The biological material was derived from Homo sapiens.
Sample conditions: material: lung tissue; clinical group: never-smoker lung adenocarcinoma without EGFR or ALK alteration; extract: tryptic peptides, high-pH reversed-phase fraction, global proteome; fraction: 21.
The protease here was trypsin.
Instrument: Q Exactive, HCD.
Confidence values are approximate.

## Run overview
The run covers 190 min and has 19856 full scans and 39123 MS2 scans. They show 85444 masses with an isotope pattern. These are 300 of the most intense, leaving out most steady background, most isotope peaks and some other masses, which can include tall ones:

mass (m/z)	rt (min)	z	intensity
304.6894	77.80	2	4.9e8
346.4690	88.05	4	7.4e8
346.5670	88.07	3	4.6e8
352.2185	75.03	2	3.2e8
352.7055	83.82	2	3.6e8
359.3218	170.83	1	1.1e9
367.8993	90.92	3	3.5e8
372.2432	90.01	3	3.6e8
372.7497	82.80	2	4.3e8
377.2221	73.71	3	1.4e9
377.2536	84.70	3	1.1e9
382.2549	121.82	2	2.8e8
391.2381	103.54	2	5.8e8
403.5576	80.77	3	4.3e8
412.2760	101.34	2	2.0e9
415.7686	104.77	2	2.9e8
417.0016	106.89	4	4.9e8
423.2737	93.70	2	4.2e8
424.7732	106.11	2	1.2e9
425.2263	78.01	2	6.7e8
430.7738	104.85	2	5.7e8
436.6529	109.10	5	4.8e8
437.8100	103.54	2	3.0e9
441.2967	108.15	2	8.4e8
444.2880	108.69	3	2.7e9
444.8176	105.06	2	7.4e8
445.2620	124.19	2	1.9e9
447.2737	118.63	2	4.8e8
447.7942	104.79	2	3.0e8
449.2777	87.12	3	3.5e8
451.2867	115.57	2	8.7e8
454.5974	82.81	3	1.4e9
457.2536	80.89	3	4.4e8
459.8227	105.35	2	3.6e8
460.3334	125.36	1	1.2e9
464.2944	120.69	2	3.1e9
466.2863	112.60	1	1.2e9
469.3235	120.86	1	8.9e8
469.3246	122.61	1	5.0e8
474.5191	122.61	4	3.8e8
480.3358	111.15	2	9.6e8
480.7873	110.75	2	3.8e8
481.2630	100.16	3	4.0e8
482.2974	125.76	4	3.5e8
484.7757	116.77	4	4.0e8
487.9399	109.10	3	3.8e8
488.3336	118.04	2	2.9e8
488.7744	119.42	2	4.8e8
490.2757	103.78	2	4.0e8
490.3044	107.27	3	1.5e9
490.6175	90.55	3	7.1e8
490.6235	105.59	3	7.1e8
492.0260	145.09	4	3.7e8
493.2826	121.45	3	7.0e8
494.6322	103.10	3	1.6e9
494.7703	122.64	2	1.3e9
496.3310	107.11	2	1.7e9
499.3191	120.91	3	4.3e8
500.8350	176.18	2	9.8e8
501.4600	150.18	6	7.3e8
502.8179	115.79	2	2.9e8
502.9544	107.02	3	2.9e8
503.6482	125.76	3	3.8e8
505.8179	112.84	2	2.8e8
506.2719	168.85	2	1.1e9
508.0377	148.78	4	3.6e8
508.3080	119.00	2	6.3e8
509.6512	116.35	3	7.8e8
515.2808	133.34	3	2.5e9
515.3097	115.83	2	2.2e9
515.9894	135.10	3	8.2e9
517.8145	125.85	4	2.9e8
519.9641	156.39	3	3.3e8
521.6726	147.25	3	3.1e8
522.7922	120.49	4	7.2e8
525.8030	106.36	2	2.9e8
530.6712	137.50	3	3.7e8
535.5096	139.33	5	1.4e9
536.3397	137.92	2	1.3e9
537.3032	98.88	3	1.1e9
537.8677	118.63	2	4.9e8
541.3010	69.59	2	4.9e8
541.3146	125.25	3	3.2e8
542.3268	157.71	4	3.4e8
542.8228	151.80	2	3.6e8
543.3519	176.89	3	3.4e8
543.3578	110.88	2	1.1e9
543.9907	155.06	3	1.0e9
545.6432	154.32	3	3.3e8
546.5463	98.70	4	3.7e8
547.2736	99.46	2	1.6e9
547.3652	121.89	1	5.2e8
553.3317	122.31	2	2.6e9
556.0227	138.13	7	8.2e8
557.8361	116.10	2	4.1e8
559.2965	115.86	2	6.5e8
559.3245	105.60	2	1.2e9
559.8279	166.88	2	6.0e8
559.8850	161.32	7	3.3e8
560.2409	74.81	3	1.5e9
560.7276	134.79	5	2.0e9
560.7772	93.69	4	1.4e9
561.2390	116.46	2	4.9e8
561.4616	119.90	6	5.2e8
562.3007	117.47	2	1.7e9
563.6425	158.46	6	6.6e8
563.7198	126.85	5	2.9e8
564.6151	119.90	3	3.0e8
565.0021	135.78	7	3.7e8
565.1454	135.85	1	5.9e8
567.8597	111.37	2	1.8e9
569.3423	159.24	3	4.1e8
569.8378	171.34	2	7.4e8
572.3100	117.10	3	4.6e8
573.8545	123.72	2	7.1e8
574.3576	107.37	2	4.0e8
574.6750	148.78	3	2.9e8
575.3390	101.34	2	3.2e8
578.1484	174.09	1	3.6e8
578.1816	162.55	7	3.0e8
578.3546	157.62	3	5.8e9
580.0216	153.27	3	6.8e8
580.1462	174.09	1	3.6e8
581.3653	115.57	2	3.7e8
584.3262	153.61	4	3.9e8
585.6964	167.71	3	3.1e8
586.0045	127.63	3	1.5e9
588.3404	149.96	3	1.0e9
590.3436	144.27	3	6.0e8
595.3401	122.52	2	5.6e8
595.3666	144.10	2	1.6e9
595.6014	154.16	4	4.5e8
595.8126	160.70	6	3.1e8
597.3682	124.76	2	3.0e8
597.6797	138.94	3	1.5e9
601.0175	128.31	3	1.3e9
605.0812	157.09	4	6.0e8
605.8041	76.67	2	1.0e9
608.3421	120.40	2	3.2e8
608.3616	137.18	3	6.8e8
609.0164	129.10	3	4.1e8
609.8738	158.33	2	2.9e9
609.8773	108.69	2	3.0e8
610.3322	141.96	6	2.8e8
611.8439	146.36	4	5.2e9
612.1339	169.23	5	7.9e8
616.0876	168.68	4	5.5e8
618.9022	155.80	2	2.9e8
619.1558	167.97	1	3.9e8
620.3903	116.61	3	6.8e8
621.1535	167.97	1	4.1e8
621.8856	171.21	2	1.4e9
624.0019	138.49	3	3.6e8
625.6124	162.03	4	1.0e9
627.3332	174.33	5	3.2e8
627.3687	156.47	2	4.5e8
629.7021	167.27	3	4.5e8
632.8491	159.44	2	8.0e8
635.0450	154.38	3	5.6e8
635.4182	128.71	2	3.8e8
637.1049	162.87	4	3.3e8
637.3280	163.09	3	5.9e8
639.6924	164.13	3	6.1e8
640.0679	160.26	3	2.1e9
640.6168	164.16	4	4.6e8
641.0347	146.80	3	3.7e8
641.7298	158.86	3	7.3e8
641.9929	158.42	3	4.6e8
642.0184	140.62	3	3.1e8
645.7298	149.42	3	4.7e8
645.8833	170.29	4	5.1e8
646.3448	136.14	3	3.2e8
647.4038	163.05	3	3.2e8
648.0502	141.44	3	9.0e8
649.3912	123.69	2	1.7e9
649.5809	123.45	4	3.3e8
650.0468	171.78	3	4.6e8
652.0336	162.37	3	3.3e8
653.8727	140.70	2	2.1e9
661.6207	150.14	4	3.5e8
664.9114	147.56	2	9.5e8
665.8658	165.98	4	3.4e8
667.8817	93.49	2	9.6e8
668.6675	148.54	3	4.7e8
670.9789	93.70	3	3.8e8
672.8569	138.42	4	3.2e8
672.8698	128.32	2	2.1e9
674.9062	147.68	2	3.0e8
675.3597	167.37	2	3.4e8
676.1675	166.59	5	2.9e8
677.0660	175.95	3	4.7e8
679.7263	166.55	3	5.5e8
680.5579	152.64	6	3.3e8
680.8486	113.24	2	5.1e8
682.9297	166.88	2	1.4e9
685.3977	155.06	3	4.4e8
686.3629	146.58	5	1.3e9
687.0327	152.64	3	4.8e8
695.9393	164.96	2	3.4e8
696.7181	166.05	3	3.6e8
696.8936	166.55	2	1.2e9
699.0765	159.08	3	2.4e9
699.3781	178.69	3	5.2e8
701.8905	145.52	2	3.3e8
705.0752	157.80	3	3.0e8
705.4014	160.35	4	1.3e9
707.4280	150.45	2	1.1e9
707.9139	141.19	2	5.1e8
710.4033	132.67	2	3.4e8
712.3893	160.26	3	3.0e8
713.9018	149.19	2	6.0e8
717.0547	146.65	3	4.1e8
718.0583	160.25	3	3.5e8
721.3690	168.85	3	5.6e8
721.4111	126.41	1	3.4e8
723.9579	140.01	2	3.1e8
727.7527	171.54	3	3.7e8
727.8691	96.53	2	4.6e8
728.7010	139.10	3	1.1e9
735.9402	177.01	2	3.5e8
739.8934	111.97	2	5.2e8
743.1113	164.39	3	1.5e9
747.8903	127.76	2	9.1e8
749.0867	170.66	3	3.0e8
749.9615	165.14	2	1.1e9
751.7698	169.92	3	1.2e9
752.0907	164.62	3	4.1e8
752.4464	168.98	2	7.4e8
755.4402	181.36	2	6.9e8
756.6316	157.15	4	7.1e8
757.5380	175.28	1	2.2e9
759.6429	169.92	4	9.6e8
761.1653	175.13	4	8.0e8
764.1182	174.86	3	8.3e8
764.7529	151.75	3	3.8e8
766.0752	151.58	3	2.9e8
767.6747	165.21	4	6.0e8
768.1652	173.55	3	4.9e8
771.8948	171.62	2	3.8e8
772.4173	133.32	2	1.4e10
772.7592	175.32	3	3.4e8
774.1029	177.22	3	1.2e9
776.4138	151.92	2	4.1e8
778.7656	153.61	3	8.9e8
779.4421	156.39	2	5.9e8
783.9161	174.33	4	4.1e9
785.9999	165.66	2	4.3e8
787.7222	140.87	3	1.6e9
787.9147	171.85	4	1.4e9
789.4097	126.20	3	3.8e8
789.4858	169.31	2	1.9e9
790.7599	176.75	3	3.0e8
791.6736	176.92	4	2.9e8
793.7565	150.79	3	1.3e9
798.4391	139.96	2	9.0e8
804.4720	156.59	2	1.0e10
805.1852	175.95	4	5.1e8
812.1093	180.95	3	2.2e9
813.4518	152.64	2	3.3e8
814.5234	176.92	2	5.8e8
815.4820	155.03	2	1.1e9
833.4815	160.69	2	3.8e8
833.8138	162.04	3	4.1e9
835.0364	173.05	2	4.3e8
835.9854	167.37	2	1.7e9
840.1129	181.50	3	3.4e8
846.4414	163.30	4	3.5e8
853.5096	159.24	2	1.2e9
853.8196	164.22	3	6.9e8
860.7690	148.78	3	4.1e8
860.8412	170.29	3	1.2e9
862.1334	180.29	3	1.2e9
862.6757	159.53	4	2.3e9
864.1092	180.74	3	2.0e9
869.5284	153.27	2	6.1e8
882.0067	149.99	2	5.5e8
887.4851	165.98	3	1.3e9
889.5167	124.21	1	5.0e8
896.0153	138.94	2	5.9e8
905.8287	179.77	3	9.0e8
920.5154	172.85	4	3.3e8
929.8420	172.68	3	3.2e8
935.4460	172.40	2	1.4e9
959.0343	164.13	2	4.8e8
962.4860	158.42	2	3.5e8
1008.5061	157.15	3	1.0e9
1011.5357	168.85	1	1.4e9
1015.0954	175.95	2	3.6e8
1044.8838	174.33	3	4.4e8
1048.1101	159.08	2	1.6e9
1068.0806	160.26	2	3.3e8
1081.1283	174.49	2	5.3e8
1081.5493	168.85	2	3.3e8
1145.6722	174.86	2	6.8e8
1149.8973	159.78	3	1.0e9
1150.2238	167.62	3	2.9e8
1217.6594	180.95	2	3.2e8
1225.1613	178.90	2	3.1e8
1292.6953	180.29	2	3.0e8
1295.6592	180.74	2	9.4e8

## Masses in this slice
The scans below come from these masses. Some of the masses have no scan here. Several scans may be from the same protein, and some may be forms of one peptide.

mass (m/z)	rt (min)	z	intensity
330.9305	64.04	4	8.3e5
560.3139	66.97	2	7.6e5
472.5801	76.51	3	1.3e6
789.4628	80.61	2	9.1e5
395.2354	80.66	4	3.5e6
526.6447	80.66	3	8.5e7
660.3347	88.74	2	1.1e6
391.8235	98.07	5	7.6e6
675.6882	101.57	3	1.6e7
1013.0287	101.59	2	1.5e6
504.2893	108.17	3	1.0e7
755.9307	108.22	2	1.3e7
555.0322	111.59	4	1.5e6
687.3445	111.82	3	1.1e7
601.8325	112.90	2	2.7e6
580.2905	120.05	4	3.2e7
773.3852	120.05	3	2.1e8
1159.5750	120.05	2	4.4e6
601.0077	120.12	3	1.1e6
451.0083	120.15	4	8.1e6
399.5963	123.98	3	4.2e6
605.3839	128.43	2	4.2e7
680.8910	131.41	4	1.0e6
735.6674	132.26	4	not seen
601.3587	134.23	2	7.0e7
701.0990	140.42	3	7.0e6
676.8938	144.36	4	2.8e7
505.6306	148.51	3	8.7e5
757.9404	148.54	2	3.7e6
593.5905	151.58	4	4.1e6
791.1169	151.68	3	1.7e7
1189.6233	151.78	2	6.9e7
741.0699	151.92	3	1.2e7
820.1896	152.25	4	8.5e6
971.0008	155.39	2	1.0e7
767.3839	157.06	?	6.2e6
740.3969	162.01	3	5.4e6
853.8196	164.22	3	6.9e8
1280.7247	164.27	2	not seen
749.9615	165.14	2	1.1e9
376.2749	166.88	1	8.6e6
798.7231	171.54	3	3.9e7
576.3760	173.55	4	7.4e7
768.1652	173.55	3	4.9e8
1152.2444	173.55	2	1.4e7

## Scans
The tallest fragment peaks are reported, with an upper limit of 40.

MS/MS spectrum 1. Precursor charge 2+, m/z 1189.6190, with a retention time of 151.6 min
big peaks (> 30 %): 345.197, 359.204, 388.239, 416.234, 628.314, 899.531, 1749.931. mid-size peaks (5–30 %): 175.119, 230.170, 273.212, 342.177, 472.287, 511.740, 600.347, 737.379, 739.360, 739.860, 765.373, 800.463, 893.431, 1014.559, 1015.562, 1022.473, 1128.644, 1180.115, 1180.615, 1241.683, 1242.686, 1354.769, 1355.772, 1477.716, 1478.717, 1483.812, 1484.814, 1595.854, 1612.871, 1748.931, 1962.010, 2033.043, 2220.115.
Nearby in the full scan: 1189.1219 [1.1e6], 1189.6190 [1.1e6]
Peptide candidates: no peptide assigned
A peptide near this m/z would explain some peaks: [TMT6plex]-DAPDHQELNLDVSLQLPSR [z=2] - y1 175.119, y3 359.204, b2 416.234, y4 472.287, y5 600.347, b4 628.314, b5 765.373, y7 800.463, b6 893.431, y8 899.531, y9 1014.559, b7 1022.473, y11 1241.683, y12 1354.769, b11 1477.716, y13 1483.812, y15 1748.931

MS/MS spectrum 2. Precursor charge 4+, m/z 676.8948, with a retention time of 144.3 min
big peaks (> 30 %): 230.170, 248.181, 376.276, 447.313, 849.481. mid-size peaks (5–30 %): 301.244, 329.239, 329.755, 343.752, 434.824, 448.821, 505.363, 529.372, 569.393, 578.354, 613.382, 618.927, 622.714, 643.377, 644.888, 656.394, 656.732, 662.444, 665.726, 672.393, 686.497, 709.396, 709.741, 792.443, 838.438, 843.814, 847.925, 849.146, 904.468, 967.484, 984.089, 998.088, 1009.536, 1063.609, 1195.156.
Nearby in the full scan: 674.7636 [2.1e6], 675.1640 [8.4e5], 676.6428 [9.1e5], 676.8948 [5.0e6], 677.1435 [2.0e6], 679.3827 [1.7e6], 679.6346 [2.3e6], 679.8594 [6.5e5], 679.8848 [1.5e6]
Peptide candidates:
- [TMT6plex]-VK[TMT6plex]PLLQVSRQEEEMMAK[TMT6plex] with an M+1 precursor, probability 0.99
Source protein: Myosin-9 (MYH9, P35579)
Fragment ions:
y1: 376.276
y2: 447.313
y3: 578.354
y4: 709.396
y5: 838.438
y6: 967.484
y12(2+): 847.925
y13(2+): 904.468
y15(2+): 1009.536
y16(3+): 792.443
b1: 329.239
b2: 686.497
b2(2+): 343.752
b4(2+): 448.821
b5(2+): 505.363
b6(2+): 569.393
b7(2+): 618.927
b8(2+): 662.444
b12(3+): 622.714
b13(2+): 998.088
b13(3+): 665.726
b14(2+): 1063.609
a1: 301.244
precursor-17(4+): 672.393
whole tag: 230.170

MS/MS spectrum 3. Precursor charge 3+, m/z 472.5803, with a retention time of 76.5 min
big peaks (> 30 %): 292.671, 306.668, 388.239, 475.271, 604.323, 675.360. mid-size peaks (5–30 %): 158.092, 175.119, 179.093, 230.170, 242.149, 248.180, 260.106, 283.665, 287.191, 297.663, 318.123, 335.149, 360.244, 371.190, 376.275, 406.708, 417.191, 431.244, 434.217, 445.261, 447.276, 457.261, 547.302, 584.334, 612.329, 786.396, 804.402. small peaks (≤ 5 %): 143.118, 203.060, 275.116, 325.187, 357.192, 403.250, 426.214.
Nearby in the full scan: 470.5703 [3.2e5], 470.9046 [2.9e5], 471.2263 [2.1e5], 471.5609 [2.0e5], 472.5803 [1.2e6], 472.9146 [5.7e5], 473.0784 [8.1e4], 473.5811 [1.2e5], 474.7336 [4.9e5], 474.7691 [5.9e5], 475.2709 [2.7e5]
Peptide candidates:
- [TMT6plex]-GTSHEAGIVC[Carbamidomethyl]R, probability 0.99
Source protein: Cholesteryl ester transfer protein (CETP, P11597)
Fragment ions:
y1: 175.119
y2: 335.149
y3: 434.217
y4: 547.302
y5: 604.323
y6: 675.360
y7: 804.402
b1: 287.191
b2: 388.239
b3: 475.271
b4: 612.329
b4(2+): 306.668
b5(2+): 371.190
b6(2+): 406.708
y1-17: 158.092
y2-17: 318.123
y3-17: 417.191
y7-18: 786.396
b3-18: 457.261
b4-18(2+): 297.663
b7-18(2+): 426.214
a2: 360.244
a3: 447.276
a4: 584.334
int(AGI): 242.149
int(VC[Carbamidomethyl]): 260.106
whole tag: 230.170

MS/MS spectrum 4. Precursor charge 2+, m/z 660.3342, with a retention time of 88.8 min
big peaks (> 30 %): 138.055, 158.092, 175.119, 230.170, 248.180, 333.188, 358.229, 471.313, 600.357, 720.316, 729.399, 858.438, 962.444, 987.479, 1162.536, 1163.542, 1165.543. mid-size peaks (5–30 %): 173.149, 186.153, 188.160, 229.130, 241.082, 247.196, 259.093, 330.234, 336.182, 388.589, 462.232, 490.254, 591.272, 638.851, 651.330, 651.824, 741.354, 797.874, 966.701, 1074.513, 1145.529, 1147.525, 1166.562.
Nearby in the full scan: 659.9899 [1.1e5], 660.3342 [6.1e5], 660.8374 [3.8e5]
Peptide candidates:
- [TMT6plex]-QLEEEESAR, probability 0.99
Source protein: Myosin-9 (MYH9, P35579)
Fragment ions:
y1: 175.119
y3: 333.188
y4: 462.232
y5: 591.272
y6: 720.316
y8: 962.444
b1: 358.229
b2: 471.313
b3: 600.357
b4: 729.399
b5: 858.438
b6: 987.479
b7: 1074.513
y1-17: 158.092
y2-17: 229.130
a1: 330.234
precursor-18(2+): 651.330
precursor-17(2+): 651.824
int(EE-18): 241.082
int(EE): 259.093
whole tag: 230.170

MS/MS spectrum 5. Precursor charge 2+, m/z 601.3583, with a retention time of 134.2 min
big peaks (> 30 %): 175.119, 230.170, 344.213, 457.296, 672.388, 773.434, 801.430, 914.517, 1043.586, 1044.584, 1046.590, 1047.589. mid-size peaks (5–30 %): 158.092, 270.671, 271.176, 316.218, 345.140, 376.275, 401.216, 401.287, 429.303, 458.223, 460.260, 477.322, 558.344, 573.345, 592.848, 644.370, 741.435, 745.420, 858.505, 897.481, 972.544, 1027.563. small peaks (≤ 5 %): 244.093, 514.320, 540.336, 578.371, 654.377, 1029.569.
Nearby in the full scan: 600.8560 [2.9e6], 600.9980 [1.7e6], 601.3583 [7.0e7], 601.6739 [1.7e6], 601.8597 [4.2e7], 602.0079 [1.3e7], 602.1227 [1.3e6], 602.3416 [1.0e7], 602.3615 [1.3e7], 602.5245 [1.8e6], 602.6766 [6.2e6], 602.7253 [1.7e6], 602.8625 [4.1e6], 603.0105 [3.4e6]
Peptide candidates:
- [TMT6plex]-NITNELLR, probability 0.99
Source protein: Periplakin (PPL, O60437)
Fragment ions:
y1: 175.119
y3: 401.287
y5: 644.370
y6: 745.420
y7: 858.505
b1: 344.213
b2: 457.296
b3: 558.344
b4: 672.388
b5: 801.430
b6: 914.517
y1-17: 158.092
y2-17: 271.176
b3-18: 540.336
b4-18: 654.377
b6-17: 897.481
a1: 316.218
a2: 429.303
a5: 773.434
precursor-17(2+): 592.848
int(NE): 244.093
int(TNE): 345.140
int(ITNE): 458.223
whole tag: 230.170

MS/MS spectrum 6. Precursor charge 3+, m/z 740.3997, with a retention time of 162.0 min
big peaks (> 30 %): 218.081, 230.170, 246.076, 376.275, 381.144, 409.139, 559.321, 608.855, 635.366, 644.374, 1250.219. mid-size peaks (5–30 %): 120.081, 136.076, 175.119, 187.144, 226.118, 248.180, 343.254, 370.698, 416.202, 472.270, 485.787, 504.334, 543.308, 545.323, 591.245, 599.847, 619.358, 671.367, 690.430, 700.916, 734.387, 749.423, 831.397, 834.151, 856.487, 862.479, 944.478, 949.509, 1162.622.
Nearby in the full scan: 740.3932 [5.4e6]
Peptide candidates:
- [TMT6plex]-NQAQC[Carbamidomethyl]LINVSGDAVVFVR, probability 0.99
Source protein: C2 domain-containing protein 5 (C2CD5, Q86YS7)
Fragment ions:
y1: 175.119
y6: 690.430
y8: 862.479
y9: 949.509
y11: 1162.622
b2: 472.270
b3: 543.308
b4: 671.367
b5: 831.397
b6: 944.478
imm F: 120.081
whole tag: 230.170

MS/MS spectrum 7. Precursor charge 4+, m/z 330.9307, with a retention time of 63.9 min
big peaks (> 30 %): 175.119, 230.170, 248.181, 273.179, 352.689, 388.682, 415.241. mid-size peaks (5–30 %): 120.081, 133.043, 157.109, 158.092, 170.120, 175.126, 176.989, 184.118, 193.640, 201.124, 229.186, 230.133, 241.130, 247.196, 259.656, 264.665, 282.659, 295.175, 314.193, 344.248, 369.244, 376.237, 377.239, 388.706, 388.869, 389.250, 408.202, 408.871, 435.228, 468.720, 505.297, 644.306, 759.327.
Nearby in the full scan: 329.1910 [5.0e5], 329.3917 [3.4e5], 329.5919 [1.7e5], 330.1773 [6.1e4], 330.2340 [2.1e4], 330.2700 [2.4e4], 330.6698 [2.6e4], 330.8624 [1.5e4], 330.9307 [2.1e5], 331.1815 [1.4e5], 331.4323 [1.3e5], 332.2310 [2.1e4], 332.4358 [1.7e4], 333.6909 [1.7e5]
Peptide candidates:
- [TMT6plex]-RC[Carbamidomethyl]DDLTRR, probability 0.90
Source protein: Probable ATP-dependent RNA helicase DDX17 (DDX17, Q92841)
Fragment ions:
y1: 175.119
y4(2+): 273.179
b1(2+): 193.640
b4(2+): 388.682
y1-18: 157.109
y1-17: 158.092
y2-17: 314.193
y3-17: 415.241
y4-17(2+): 264.665
b3-17: 644.306
b4-17: 759.327
imm C(cam): 133.043
whole tag: 230.170

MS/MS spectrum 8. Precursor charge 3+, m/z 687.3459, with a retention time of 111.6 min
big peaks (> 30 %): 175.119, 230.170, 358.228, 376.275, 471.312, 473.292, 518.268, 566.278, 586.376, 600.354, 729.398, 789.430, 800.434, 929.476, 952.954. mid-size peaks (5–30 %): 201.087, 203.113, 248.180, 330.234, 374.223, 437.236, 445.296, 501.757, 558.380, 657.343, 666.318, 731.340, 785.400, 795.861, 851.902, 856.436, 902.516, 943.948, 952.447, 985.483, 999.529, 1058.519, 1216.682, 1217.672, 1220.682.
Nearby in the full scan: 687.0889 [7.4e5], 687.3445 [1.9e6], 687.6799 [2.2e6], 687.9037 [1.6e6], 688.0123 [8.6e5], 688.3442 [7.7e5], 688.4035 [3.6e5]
Peptide candidates:
- [TMT6plex]-QLEEAEEEAQRANASR, probability 0.99
Source protein: Myosin-9 (MYH9, P35579)
Fragment ions:
y1: 175.119
y5: 518.268
y8(2+): 437.236
y9(2+): 501.757
y10(2+): 566.278
y12(2+): 666.318
y15(2+): 851.902
b1: 358.228
b2: 471.312
b3: 600.354
b4: 729.398
b5: 800.434
b6: 929.476
b7: 1058.519
y6-17: 657.343
y7-17: 785.400
y8-17: 856.436
y9-17: 985.483
a1: 330.234
int(EA): 201.087
whole tag: 230.170

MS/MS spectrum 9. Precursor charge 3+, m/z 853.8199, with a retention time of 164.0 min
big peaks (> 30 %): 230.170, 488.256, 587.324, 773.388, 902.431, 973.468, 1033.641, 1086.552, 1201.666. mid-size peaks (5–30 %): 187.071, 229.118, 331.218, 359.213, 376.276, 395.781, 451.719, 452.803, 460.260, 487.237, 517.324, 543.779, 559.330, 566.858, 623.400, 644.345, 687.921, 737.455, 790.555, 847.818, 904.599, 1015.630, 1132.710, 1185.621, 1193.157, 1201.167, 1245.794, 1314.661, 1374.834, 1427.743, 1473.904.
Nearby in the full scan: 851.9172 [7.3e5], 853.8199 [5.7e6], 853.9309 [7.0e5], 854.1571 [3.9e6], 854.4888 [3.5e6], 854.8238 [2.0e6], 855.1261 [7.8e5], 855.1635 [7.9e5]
Peptide candidates:
- [TMT6plex]-EEVGEEAIVELVENGK[TMT6plex]K[TMT6plex], probability 0.99
Source protein: Myosin-9 (MYH9, P35579)
Fragment ions:
y1: 376.276
y3: 790.555
y3(2+): 395.781
y4: 904.599
y4(2+): 452.803
y5: 1033.641
y5(2+): 517.324
y6: 1132.710
y6(2+): 566.858
y7: 1245.794
y7(2+): 623.400
y8: 1374.834
y8(2+): 687.921
y9: 1473.904
y9(2+): 737.455
b1: 359.213
b2: 488.256
b3: 587.324
b4: 644.345
b5: 773.388
b6: 902.431
b7: 973.468
b8: 1086.552
b9: 1185.621
b10: 1314.661
b11: 1427.743
y5-18: 1015.630
a1: 331.218
a2: 460.260
a3: 559.330
precursor-18(3+): 847.818
int(GE): 187.071
int(EV): 229.118
whole tag: 230.170

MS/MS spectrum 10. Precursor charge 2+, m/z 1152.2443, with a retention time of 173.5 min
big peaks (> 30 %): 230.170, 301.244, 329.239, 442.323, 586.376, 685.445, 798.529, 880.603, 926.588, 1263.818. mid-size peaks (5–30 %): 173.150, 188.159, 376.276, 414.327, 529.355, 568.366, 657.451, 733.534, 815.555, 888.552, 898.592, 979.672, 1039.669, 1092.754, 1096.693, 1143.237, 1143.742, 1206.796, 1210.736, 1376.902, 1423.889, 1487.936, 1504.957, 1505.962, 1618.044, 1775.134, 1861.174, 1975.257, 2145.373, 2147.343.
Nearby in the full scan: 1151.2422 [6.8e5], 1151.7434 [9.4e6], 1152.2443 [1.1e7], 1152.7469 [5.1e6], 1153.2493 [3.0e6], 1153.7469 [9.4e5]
Peptide candidates:
- [TMT6plex]-VISGVLQLGNIVFK[TMT6plex]K[TMT6plex] with an M+1 precursor, probability 0.99
Source protein: Myosin-9 (MYH9, P35579)
Fragment ions:
y1: 376.276
y2: 733.534
y3: 880.603
y4: 979.672
y5: 1092.754
y6: 1206.796
y7: 1263.818
y8: 1376.902
y9: 1504.957
y10: 1618.044
y13: 1861.174
b1: 329.239
b2: 442.323
b3: 529.355
b4: 586.376
b5: 685.445
b6: 798.529
b7: 926.588
b8: 1039.669
b9: 1096.693
b10: 1210.736
y9-17: 1487.936
b4-18: 568.366
a1: 301.244
a2: 414.327
a5: 657.451
a7: 898.592
precursor-17(2+): 1143.237
whole tag: 230.170
precursor-17(2+) 13C: 1143.742
y9 13C: 1505.962

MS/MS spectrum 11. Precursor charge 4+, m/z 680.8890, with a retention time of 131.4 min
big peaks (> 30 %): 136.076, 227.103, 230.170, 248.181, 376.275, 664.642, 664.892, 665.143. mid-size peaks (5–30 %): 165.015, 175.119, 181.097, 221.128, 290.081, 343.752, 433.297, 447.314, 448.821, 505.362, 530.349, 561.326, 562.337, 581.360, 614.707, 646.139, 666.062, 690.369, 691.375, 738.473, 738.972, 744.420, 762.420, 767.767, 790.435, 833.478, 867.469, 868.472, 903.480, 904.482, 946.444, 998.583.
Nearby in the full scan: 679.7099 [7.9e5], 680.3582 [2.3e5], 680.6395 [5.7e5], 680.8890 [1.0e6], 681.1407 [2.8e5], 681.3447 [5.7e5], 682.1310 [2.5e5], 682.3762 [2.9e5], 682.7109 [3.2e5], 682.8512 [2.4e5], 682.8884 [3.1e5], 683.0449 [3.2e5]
Peptide candidates:
- [TMT6plex]-VK[TMT6plex]PLLQVSRQ[Deamidated]EEEM[Oxidation]MAK[TMT6plex], probability 0.30
- [TMT6plex]-VK[TMT6plex]PLLQVSRQ[Deamidated]EEEMM[Oxidation]AK[TMT6plex], probability 0.15
- [TMT6plex]-VK[TMT6plex]PLLQ[Deamidated]VSRQEEEMM[Oxidation]AK[TMT6plex], probability 0.15
- [TMT6plex]-VK[TMT6plex]PLLQVSRQEEEMM[Oxidation]AK[TMT6plex] with an M+1 precursor, probability 0.05
Source protein: Myosin-9 (MYH9, P35579), if the peptide is right
Fragment ions under the best match:
y1: 376.275
y2: 447.314
b2(2+): 343.752
b4(2+): 448.821
b5(2+): 505.362
b13(2+): 998.583
b13(3+): 666.062
y3-17: 561.326
y5-64: 790.435
precursor-64(4+): 664.892
whole tag: 230.170
precursor-64(4+) 13C: 665.143

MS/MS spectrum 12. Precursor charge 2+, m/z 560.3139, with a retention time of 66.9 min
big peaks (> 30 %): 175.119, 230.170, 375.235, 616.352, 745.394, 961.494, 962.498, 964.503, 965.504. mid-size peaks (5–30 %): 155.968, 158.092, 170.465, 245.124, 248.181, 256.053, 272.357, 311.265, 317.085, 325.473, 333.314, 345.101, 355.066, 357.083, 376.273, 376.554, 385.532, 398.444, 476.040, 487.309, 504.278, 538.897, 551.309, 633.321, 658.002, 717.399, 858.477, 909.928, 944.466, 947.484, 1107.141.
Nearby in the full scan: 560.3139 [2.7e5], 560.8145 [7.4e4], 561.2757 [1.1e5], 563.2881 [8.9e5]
Peptide candidates:
- K[TMT6plex]EEELSR, probability 0.60
- [TMT6plex]-KEEELSR, probability 0.10
The fragments leave the site open.
Source protein: Periplakin (PPL, O60437) (or a close relative), if the peptide is right
Fragment ions under the best match:
y1: 175.119
y3: 375.235
y4: 504.278
y5: 633.321
b2: 487.309
b3: 616.352
b4: 745.394
b5: 858.477
y1-17: 158.092
y2-17: 245.124
a4: 717.399
precursor-18(2+): 551.309
whole tag: 230.170

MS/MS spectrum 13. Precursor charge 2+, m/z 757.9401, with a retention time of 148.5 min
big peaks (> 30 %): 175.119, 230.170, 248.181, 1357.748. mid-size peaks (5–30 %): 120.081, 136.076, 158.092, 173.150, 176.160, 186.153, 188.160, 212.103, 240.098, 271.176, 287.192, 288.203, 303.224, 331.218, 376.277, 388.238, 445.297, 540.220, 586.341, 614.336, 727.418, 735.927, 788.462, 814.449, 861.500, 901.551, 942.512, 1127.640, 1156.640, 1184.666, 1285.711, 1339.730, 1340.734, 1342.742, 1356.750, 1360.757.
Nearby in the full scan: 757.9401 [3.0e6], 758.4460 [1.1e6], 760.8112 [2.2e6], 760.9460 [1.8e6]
Peptide candidates:
- [TMT6plex]-TGPELSQLTALR, probability 0.99
Source protein: Serine/threonine-protein kinase LMTK2 (LMTK2, Q8IWU2)
Fragment ions:
y1: 175.119
y2: 288.203
y7: 788.462
y8: 901.551
y10: 1127.640
y11: 1184.666
b1: 331.218
b2: 388.238
b4: 614.336
b5: 727.418
b6: 814.449
b7: 942.512
b9: 1156.640
y1-17: 158.092
y2-17: 271.176
a1: 303.224
a4: 586.341
whole tag: 230.170

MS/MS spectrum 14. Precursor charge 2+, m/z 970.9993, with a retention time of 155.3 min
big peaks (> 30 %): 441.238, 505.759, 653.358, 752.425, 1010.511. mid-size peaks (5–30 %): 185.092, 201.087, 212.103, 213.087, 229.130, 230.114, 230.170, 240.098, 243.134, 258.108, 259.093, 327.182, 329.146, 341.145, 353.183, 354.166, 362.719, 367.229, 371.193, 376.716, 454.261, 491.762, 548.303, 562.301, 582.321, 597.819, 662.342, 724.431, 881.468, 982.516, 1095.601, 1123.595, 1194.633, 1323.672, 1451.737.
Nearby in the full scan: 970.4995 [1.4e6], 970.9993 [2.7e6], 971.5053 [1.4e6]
Peptide candidates:
- [TMT6plex]-HSQAVEELAEQLEQT, probability 0.90
Source protein: Myosin-9 (MYH9, P35579)
Fragment ions:
b1: 367.229
b2: 454.261
b3: 582.321
b4: 653.358
b5: 752.425
b6: 881.468
b7: 1010.511
b7(2+): 505.759
b8: 1123.595
b8(2+): 562.301
b9: 1194.633
b9(2+): 597.819
b10: 1323.672
b10(2+): 662.342
b11: 1451.737
y2-18: 230.114
a5: 724.431
a7: 982.516
a8: 1095.601
int(AE): 201.087
int(EQ-18): 240.098
int(EL): 243.134
int(EQ): 258.108
int(EE): 259.093
int(AEQ): 329.146
int(EQL-18): 353.183
int(EQL): 371.193
whole tag: 230.170

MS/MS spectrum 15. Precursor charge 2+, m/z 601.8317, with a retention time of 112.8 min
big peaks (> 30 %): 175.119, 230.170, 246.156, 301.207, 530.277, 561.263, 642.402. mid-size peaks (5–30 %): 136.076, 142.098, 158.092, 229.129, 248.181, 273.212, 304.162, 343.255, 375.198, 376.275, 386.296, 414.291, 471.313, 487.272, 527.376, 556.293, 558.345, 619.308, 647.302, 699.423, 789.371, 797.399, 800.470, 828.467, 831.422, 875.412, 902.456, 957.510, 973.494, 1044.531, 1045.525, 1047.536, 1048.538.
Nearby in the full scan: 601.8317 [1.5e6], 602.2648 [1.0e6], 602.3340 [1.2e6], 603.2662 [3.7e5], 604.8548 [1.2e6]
Peptide candidates:
- [TMT6plex]-AILDGEEAR, probability 0.99
Source protein: Apolipoprotein B receptor (APOBR, Q0VD83)
Fragment ions:
y1: 175.119
y2: 246.156
y3: 375.198
y5: 561.263
y7: 789.371
y8: 902.456
b1: 301.207
b2: 414.291
b3: 527.376
b4: 642.402
b5: 699.423
b6: 828.467
b7: 957.510
y1-17: 158.092
y2-17: 229.129
a1: 273.212
a2: 386.296
a6: 800.470
whole tag: 230.170

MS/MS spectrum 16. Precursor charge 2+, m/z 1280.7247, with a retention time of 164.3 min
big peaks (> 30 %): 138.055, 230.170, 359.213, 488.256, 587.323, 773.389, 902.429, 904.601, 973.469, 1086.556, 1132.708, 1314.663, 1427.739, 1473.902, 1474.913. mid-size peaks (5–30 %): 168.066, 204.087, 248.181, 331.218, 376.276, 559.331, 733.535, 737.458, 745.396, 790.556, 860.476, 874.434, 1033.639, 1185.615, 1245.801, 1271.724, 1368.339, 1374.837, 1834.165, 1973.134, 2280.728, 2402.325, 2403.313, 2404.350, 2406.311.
Peptide candidates:
- [TMT6plex]-EEVGEEAIVELVENGK[TMT6plex]K[TMT6plex] with an M+1 precursor, probability 0.99
Source protein: Myosin-9 (MYH9, P35579)
Fragment ions:
y1: 376.276
y2: 733.535
y3: 790.556
y4: 904.601
y5: 1033.639
y6: 1132.708
y7: 1245.801
y8: 1374.837
y9: 1473.902
y9(2+): 737.458
y14: 1973.134
b1: 359.213
b2: 488.256
b3: 587.323
b5: 773.389
b6: 902.429
b7: 973.469
b8: 1086.556
b9: 1185.615
b10: 1314.663
b11: 1427.739
a1: 331.218
a3: 559.331
a5: 745.396
a6: 874.434
precursor-17(2+): 1271.724
whole tag: 230.170
y9 13C: 1474.913

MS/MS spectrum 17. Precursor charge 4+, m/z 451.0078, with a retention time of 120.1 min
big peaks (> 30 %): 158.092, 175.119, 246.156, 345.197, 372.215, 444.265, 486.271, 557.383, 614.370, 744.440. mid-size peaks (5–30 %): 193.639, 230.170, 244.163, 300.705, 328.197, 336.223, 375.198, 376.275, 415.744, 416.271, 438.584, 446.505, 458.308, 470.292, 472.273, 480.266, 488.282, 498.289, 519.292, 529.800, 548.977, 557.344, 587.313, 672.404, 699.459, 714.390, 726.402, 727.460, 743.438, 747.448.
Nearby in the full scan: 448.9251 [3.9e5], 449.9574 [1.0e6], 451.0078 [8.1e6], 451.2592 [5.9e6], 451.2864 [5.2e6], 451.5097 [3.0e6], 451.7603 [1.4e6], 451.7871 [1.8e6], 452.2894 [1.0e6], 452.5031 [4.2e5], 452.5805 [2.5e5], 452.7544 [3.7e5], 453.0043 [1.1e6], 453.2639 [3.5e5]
Peptide candidates:
- [TMT6plex]-RELDVEVSRLEAR, probability 0.99
Source protein: Periplakin (PPL, O60437)
Fragment ions:
y1: 175.119
y2: 246.156
y3: 375.198
y4: 488.282
y7(2+): 415.744
y8(2+): 480.266
y9(2+): 529.800
y10(2+): 587.313
b1(2+): 193.639
b4(2+): 372.215
b6(2+): 486.271
b9(3+): 438.584
b11(3+): 519.292
y1-17: 158.092
y6-17: 714.390
b2-17: 498.289
b4-17: 726.402
precursor-18(4+): 446.505
whole tag: 230.170

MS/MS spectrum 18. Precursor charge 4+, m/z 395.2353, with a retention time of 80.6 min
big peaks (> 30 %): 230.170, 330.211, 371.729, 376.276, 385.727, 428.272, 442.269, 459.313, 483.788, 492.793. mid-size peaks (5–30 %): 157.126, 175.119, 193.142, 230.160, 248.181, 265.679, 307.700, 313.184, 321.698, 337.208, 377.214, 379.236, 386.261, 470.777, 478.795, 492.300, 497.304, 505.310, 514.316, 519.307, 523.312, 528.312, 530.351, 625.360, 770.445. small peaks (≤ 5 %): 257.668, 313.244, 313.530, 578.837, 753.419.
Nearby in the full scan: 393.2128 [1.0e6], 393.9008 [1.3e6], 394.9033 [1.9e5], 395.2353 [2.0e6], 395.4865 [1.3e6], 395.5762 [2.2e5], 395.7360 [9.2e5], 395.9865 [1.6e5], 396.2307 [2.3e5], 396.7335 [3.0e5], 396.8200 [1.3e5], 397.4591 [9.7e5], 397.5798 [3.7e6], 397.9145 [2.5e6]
Peptide candidates:
- [TMT6plex]-RQQQLTAM[Oxidation]K[TMT6plex], probability 0.99
Source protein: Myosin-9 (MYH9, P35579) (or a close relative)
Fragment ions:
y1: 376.276
y2: 523.312
b2(2+): 257.668
b3(2+): 321.698
b4: 770.445
b4(2+): 385.727
b5(2+): 442.269
b6(2+): 492.793
b7(2+): 528.312
y2-64: 459.313
y3-64: 530.351
b2-17: 497.304
b3-17: 625.360
b3-17(2+): 313.184
b4-17: 753.419
b4-17(2+): 377.214
b6-18(2+): 483.788
b7-18(2+): 519.307
precursor-64(4+): 379.236
whole tag: 230.170

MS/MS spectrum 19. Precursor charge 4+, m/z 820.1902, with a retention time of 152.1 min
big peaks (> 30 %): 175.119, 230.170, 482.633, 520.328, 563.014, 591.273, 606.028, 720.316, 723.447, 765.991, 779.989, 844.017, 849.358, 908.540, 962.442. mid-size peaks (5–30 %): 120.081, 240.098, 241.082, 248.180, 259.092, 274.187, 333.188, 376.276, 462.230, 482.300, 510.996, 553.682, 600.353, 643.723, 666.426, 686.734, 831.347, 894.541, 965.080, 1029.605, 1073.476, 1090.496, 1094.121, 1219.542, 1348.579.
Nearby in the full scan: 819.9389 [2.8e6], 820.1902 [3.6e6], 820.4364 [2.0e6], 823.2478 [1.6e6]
Peptide candidates:
- [TMT6plex]-K[TMT6plex]K[TMT6plex]MQQNIQELEEQLEEEESAR with an M+1 precursor, probability 0.99
Source protein: Myosin-9 (MYH9, P35579)
Fragment ions:
y1: 175.119
y3: 333.188
y4: 462.230
y5: 591.273
y6: 720.316
y7: 849.358
y8: 962.442
y9: 1090.496
y10: 1219.542
y11: 1348.579
b5(2+): 666.426
b6(2+): 723.447
b6(3+): 482.633
b7(2+): 779.989
b7(3+): 520.328
b8(2+): 844.017
b8(3+): 563.014
b9(2+): 908.540
b9(3+): 606.028
b10(2+): 965.080
b10(3+): 643.723
b11(2+): 1029.605
b11(3+): 686.734
b12(2+): 1094.121
y7-18: 831.347
y9-17: 1073.476
int(EE-18): 241.082
int(EE): 259.092
whole tag: 230.170

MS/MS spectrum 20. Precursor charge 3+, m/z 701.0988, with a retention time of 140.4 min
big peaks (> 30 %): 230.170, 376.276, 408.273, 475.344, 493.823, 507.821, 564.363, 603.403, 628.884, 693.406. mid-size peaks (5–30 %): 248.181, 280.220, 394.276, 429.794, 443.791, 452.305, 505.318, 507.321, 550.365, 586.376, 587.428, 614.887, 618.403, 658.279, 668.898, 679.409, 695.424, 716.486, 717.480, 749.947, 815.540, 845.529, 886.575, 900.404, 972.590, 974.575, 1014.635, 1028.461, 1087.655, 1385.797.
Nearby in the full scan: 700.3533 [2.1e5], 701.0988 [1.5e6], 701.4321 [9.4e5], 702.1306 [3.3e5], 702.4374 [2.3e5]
Peptide candidates:
- [TMT6plex]-K[TMT6plex]VEAQLQ[Deamidated]ELQVK[TMT6plex], probability 0.99
Source protein: Myosin-9 (MYH9, P35579)
Fragment ions:
y1: 376.276
y2: 475.344
y3: 603.403
y4: 716.486
y5: 845.529
y6: 974.575
y7: 1087.655
b1: 587.428
b3: 815.540
b3(2+): 408.273
b4: 886.575
b4(2+): 443.791
b5: 1014.635
b5(2+): 507.821
b6(2+): 564.363
b7(2+): 628.884
b8: 1385.797
b8(2+): 693.406
b9(2+): 749.947
y3-17: 586.376
precursor-17(3+): 695.424
whole tag: 230.170

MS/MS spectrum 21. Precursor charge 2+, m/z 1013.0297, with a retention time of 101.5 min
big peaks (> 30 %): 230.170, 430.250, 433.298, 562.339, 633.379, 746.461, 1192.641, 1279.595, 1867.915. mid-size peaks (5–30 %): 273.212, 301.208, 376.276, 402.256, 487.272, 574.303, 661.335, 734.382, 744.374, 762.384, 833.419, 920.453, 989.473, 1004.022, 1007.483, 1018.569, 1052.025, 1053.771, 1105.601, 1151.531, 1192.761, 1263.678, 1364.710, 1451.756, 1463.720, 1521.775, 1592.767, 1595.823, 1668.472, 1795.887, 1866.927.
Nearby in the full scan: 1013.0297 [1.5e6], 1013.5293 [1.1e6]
Peptide candidates:
- [TMT6plex]-AEGSSTASSGSQLAEGK[TMT6plex], probability 0.99
Source protein: Constitutive coactivator of PPAR-gamma-like protein 1 (FAM120A, Q9NZB2)
Fragment ions:
y1: 376.276
y2: 433.298
y3: 562.339
y4: 633.379
y5: 746.461
y8: 1018.569
y9: 1105.601
y10: 1192.641
y11: 1263.678
y12: 1364.710
y13: 1451.756
y15: 1595.823
b1: 301.208
b2: 430.250
b3: 487.272
b4: 574.303
b5: 661.335
b6: 762.384
b7: 833.419
b8: 920.453
b9: 1007.483
b11: 1151.531
b12: 1279.595
b14: 1463.720
b15: 1592.767
y14-17: 1521.775
b6-18: 744.374
b9-18: 989.473
a1: 273.212
a2: 402.256
precursor-18(2+): 1004.022
whole tag: 230.170

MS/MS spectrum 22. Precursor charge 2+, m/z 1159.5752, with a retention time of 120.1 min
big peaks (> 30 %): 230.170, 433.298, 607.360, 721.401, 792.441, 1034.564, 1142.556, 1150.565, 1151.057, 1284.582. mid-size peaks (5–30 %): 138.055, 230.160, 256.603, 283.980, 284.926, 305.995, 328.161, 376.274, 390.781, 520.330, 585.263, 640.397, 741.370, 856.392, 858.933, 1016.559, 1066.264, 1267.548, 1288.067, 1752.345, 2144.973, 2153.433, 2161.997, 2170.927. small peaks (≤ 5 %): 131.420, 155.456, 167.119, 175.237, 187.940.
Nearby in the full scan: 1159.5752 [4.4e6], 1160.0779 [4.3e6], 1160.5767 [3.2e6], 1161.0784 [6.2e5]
Peptide candidates:
- QAQQERDELADEIANSSGK[TMT6plex], probability 0.99
Source protein: Myosin-9 (MYH9, P35579)
Fragment ions:
y1: 376.274
y2: 433.298
y3: 520.330
y4: 607.360
y5: 721.401
y6: 792.441
y8: 1034.564
b3: 328.161
b5: 585.263
b6: 741.370
b7: 856.392
b11: 1284.582
y8-18: 1016.559
y14-17(2+): 858.933
b11-17: 1267.548
precursor-18(2+): 1150.565
precursor-17(2+): 1151.057
whole tag: 230.170

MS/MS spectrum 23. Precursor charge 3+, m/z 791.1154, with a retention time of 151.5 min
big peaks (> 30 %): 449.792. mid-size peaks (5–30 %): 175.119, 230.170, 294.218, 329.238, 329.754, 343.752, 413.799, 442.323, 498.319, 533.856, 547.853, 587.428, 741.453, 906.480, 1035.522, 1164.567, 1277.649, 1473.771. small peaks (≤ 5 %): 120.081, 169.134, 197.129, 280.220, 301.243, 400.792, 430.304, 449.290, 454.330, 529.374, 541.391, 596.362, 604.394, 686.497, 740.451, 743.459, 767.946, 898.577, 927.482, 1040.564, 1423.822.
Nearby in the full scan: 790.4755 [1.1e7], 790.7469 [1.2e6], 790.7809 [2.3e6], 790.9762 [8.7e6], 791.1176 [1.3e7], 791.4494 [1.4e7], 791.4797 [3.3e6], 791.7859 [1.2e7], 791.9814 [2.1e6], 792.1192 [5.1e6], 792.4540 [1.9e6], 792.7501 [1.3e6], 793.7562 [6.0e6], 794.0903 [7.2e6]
Peptide candidates:
- [TMT6plex]-K[TMT6plex]VPDPVLEESFQQLQR, probability 0.99
Source protein: Periplakin (PPL, O60437)
Fragment ions:
y1: 175.119
y7: 906.480
y8: 1035.522
y9: 1164.567
y10: 1277.649
y12: 1473.771
b1: 587.428
b1(2+): 294.218
b2: 686.497
b2(2+): 343.752
b4: 898.577
b4(2+): 449.792
b5(2+): 498.319
b6(2+): 547.853
b7(2+): 604.394
b10-18(2+): 767.946
int(VP-28): 169.134
int(VP): 197.129
imm F: 120.081
whole tag: 230.170

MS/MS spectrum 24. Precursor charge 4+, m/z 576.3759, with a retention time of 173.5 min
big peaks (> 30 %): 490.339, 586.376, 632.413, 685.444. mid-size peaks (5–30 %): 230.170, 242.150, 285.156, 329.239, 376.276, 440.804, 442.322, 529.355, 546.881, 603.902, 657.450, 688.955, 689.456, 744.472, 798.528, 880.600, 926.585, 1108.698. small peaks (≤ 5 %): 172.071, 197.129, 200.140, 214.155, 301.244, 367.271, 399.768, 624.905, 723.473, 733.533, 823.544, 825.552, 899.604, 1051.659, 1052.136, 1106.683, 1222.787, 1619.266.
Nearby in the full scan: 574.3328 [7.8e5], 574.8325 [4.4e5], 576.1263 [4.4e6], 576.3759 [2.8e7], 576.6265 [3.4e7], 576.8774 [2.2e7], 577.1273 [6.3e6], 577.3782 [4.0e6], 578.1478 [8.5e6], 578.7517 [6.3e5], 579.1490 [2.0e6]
Peptide candidates:
- [TMT6plex]-VISGVLQLGNIVFK[TMT6plex]K[TMT6plex], probability 0.99
Source protein: Myosin-9 (MYH9, P35579)
Fragment ions:
y1: 376.276
y2: 733.533
y2(2+): 367.271
y3: 880.600
y3(2+): 440.804
y4(2+): 490.339
y5(2+): 546.881
y6(2+): 603.902
y7(2+): 632.413
y8(2+): 688.955
b1: 329.239
b2: 442.322
b3: 529.355
b4: 586.376
b5: 685.444
b6: 798.528
b7: 926.585
y9-17(2+): 744.472
a1: 301.244
a5: 657.450
int(GN): 172.071
int(LQ-28): 214.155
int(LQ): 242.150
int(LGN): 285.156
whole tag: 230.170
y8(2+) 13C: 689.456

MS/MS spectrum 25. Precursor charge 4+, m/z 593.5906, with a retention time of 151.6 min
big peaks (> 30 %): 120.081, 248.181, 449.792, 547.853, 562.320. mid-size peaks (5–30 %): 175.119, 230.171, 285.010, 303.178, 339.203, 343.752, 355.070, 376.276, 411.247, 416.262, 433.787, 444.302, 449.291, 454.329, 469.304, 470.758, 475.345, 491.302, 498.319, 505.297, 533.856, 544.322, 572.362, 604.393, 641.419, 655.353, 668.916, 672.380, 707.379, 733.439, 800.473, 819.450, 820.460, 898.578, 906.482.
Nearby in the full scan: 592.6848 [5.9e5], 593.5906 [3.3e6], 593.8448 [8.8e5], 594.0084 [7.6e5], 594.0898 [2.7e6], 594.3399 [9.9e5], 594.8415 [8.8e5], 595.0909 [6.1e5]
The same neutral mass as scan 23, in a different charge state and at about the same time. The peaks in common include that scan's b2(2+), b4, b4(2+), b5(2+), b6(2+), b7(2+), y1 and y7.
Peptide candidates:
- [TMT6plex]-K[TMT6plex]VPDPVLEESFQQLQR, probability 0.99
Source protein: Periplakin (PPL, O60437)
Fragment ions:
y1: 175.119
y2: 303.178
y3: 416.262
y4: 544.322
y5: 672.380
y6: 819.450
y7: 906.482
b2(2+): 343.752
b4: 898.578
b4(2+): 449.792
b5(2+): 498.319
b6(2+): 547.853
b7(2+): 604.393
b8(2+): 668.916
b9(2+): 733.439
y5-17: 655.353
imm F: 120.081
whole tag: 230.171
y6 13C: 820.460

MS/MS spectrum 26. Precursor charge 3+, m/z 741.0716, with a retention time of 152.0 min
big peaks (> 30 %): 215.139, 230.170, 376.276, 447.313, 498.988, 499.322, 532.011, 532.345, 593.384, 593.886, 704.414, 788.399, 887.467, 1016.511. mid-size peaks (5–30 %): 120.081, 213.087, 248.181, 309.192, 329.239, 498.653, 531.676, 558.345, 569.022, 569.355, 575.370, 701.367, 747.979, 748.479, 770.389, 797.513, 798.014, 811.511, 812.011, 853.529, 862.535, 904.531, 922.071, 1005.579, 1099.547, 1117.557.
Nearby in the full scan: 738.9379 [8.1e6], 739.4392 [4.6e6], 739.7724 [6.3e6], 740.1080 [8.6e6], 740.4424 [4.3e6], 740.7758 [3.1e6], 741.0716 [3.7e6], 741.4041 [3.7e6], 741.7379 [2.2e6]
Peptide candidates:
- [TMT6plex]-LQDDSVETVTSIEQAK[TMT6plex], probability 0.99
Source protein: Protein farnesyltransferase subunit beta (FNTB, P49356)
Fragment ions:
y1: 376.276
y2: 447.313
y3: 575.370
y4: 704.414
y6: 904.531
y7: 1005.579
b4: 701.367
b5: 788.399
b6: 887.467
b7: 1016.511
b8: 1117.557
b5-18: 770.389
b8-18: 1099.547
a3: 558.345
whole tag: 230.170

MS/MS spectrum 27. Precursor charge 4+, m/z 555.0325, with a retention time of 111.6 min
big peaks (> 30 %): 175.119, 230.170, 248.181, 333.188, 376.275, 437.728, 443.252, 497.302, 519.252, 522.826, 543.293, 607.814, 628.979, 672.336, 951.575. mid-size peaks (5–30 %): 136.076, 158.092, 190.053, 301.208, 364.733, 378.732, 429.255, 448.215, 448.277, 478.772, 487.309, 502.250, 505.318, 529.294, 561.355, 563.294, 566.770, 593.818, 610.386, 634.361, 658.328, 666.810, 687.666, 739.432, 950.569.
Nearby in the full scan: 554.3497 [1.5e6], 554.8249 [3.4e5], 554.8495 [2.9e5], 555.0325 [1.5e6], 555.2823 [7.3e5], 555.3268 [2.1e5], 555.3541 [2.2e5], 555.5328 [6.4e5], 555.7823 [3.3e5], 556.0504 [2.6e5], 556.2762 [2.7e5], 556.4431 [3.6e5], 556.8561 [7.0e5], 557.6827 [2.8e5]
Peptide candidates:
- [TMT6plex]-RQLEEAEEEAQRAN[Deamidated]ASR, probability 0.98
Source protein: Myosin-9 (MYH9, P35579)
Fragment ions:
y1: 175.119
y3: 333.188
y4: 448.215
y5: 519.252
y8(2+): 437.728
y9(2+): 502.250
y10(2+): 566.770
y12(2+): 666.810
b4(2+): 378.732
b5(2+): 443.252
b6(2+): 478.772
b7(2+): 543.293
b8(2+): 607.814
b9(2+): 672.336
b14(3+): 628.979
y1-17: 158.092
y6-17: 658.328
b2-17: 497.302
b3-17: 610.386
b4-17: 739.432
whole tag: 230.170

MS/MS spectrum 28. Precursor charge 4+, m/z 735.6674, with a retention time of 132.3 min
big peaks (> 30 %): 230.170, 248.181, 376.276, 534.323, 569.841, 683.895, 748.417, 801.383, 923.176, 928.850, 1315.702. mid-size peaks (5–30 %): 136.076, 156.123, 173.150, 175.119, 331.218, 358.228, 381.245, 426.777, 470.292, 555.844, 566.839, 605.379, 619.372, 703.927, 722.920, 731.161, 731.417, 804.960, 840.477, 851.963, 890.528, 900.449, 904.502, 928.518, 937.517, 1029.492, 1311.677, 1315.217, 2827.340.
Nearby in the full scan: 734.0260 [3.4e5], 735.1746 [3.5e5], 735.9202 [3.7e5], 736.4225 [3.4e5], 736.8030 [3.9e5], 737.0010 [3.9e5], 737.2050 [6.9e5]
Peptide candidates:
- [TMT6plex]-QK[TMT6plex]HSQAVEELAEQLEQTK[TMT6plex]R, probability 0.99
Source protein: Myosin-9 (MYH9, P35579)
Fragment ions:
y1: 175.119
y4(2+): 381.245
y5: 890.528
y10(2+): 722.920
y12(2+): 851.963
b1: 358.228
b3(2+): 426.777
b4(2+): 470.292
b5(2+): 534.323
b6(2+): 569.841
b7(2+): 619.372
b8(2+): 683.895
b9(2+): 748.417
b10(2+): 804.960
b11(2+): 840.477
precursor-18(4+): 731.161
precursor-17(4+): 731.417
whole tag: 230.170

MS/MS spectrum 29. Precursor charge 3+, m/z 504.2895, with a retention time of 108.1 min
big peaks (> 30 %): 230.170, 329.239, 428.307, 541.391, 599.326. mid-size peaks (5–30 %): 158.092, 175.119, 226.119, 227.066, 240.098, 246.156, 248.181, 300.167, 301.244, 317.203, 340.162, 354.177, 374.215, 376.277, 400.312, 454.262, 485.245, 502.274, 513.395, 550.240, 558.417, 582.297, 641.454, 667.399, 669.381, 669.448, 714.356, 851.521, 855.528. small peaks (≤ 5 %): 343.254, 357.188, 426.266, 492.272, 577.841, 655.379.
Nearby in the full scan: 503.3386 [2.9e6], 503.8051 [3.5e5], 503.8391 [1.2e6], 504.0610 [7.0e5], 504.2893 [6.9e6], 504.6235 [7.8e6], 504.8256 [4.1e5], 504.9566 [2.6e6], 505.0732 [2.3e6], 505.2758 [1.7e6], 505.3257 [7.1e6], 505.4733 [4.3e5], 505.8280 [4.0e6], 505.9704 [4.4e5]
Peptide candidates:
- [TMT6plex]-VVLQQDPQQAR, probability 0.99
Source protein: Periplakin (PPL, O60437)
Fragment ions:
y1: 175.119
y2: 246.156
y3: 374.215
y4: 502.274
y5: 599.326
y5(2+): 300.167
y6: 714.356
b1: 329.239
b2: 428.307
b3: 541.391
b4: 669.448
y1-17: 158.092
y3-17: 357.188
y4-17: 485.245
y5-17: 582.297
a1: 301.244
a2: 400.312
a3: 513.395
a4: 641.454
int(PQ): 226.119
int(PQQ): 354.177
whole tag: 230.170

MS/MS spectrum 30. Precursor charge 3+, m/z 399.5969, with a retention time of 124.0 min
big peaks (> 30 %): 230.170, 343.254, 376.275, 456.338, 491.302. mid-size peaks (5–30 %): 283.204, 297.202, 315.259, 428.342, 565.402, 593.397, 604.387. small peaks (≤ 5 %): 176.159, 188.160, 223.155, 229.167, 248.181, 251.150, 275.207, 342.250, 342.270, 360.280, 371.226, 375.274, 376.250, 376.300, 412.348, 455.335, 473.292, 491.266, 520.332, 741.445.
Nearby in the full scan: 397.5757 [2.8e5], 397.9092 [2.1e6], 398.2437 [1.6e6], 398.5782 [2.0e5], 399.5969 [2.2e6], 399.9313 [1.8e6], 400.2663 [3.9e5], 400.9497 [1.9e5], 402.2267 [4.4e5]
Peptide candidates: unassigned

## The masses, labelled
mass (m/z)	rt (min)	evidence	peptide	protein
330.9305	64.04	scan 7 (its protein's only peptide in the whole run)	[TMT6plex]-RC[Carbamidomethyl]DDLTRR	DDX17 (rests on one peptide)
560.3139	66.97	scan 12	K[TMT6plex]EEELSR (uncertain)	PPL (or a close relative), if the peptide is right
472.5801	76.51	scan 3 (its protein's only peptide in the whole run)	[TMT6plex]-GTSHEAGIVC[Carbamidomethyl]R	CETP (rests on one peptide)
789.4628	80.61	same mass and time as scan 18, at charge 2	[TMT6plex]-RQQQLTAM[Oxidation]K[TMT6plex]	MYH9 (or a close relative)
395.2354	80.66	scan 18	[TMT6plex]-RQQQLTAM[Oxidation]K[TMT6plex]	MYH9 (or a close relative)
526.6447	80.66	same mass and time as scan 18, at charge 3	[TMT6plex]-RQQQLTAM[Oxidation]K[TMT6plex]	MYH9 (or a close relative)
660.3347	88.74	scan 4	[TMT6plex]-QLEEEESAR	MYH9
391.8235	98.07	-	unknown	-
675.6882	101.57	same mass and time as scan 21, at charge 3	[TMT6plex]-AEGSSTASSGSQLAEGK[TMT6plex]	FAM120A
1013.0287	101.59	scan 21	[TMT6plex]-AEGSSTASSGSQLAEGK[TMT6plex]	FAM120A
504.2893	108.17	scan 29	[TMT6plex]-VVLQQDPQQAR	PPL
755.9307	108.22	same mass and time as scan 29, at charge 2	[TMT6plex]-VVLQQDPQQAR	PPL
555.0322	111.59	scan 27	[TMT6plex]-RQLEEAEEEAQRAN[Deamidated]ASR	MYH9
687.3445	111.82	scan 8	[TMT6plex]-QLEEAEEEAQRANASR	MYH9
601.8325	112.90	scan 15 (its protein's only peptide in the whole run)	[TMT6plex]-AILDGEEAR	APOBR (rests on one peptide)
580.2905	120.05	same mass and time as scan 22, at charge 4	QAQQERDELADEIANSSGK[TMT6plex]	MYH9
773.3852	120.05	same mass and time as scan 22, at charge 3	QAQQERDELADEIANSSGK[TMT6plex]	MYH9
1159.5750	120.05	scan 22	QAQQERDELADEIANSSGK[TMT6plex]	MYH9
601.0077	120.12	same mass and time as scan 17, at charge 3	[TMT6plex]-RELDVEVSRLEAR	PPL
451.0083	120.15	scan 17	[TMT6plex]-RELDVEVSRLEAR	PPL
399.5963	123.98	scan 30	unknown	-
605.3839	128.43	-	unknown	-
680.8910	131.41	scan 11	[TMT6plex]-VK[TMT6plex]PLLQVSRQ[Deamidated]EEEM[Oxidation]MAK[TMT6plex] (only a guess)	MYH9, if the peptide is right
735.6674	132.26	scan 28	[TMT6plex]-QK[TMT6plex]HSQAVEELAEQLEQTK[TMT6plex]R	MYH9
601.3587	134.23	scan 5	[TMT6plex]-NITNELLR	PPL
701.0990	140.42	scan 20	[TMT6plex]-K[TMT6plex]VEAQLQ[Deamidated]ELQVK[TMT6plex]	MYH9
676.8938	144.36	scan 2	[TMT6plex]-VK[TMT6plex]PLLQVSRQEEEMMAK[TMT6plex] with an M+1 precursor	MYH9
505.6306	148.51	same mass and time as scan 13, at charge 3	[TMT6plex]-TGPELSQLTALR	LMTK2
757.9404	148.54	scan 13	[TMT6plex]-TGPELSQLTALR	LMTK2
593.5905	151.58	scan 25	[TMT6plex]-K[TMT6plex]VPDPVLEESFQQLQR	PPL
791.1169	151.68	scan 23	[TMT6plex]-K[TMT6plex]VPDPVLEESFQQLQR	PPL
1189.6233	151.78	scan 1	unknown	-
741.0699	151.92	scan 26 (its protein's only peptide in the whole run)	[TMT6plex]-LQDDSVETVTSIEQAK[TMT6plex]	FNTB (rests on one peptide)
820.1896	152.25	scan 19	[TMT6plex]-K[TMT6plex]K[TMT6plex]MQQNIQELEEQLEEEESAR with an M+1 precursor	MYH9
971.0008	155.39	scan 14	[TMT6plex]-HSQAVEELAEQLEQT	MYH9
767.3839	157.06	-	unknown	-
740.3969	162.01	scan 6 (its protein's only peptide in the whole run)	[TMT6plex]-NQAQC[Carbamidomethyl]LINVSGDAVVFVR	C2CD5 (rests on one peptide)
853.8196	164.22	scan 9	[TMT6plex]-EEVGEEAIVELVENGK[TMT6plex]K[TMT6plex]	MYH9
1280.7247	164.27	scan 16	[TMT6plex]-EEVGEEAIVELVENGK[TMT6plex]K[TMT6plex] with an M+1 precursor	MYH9
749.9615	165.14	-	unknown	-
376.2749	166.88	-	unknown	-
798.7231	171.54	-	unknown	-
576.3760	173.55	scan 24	[TMT6plex]-VISGVLQLGNIVFK[TMT6plex]K[TMT6plex]	MYH9
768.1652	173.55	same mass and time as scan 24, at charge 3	[TMT6plex]-VISGVLQLGNIVFK[TMT6plex]K[TMT6plex]	MYH9
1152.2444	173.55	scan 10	[TMT6plex]-VISGVLQLGNIVFK[TMT6plex]K[TMT6plex] with an M+1 precursor	MYH9

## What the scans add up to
- Scans 2, 4, 8, 9, 10, 14, 16, 18, 19, 20, 22, 24, 27 and 28: 12 peptides of Myosin-9 (MYH9, P35579). These scans cover residues 48-64, 342-356, 802-810, 834-850, 939-959, 1192-1210, 1249-1260, 1698-1716 and 1877-1893 of its 1960 residues. 1 of the peptides could also come from a close relative. Scan 11 may belong here too.
- Scans 5, 17, 23, 25 and 29: 4 peptides of Periplakin (PPL, O60437). These scans cover residues 551-558, 940-955, 1447-1457 and 1531-1543 of its 1756 residues. Scan 12 may belong here too.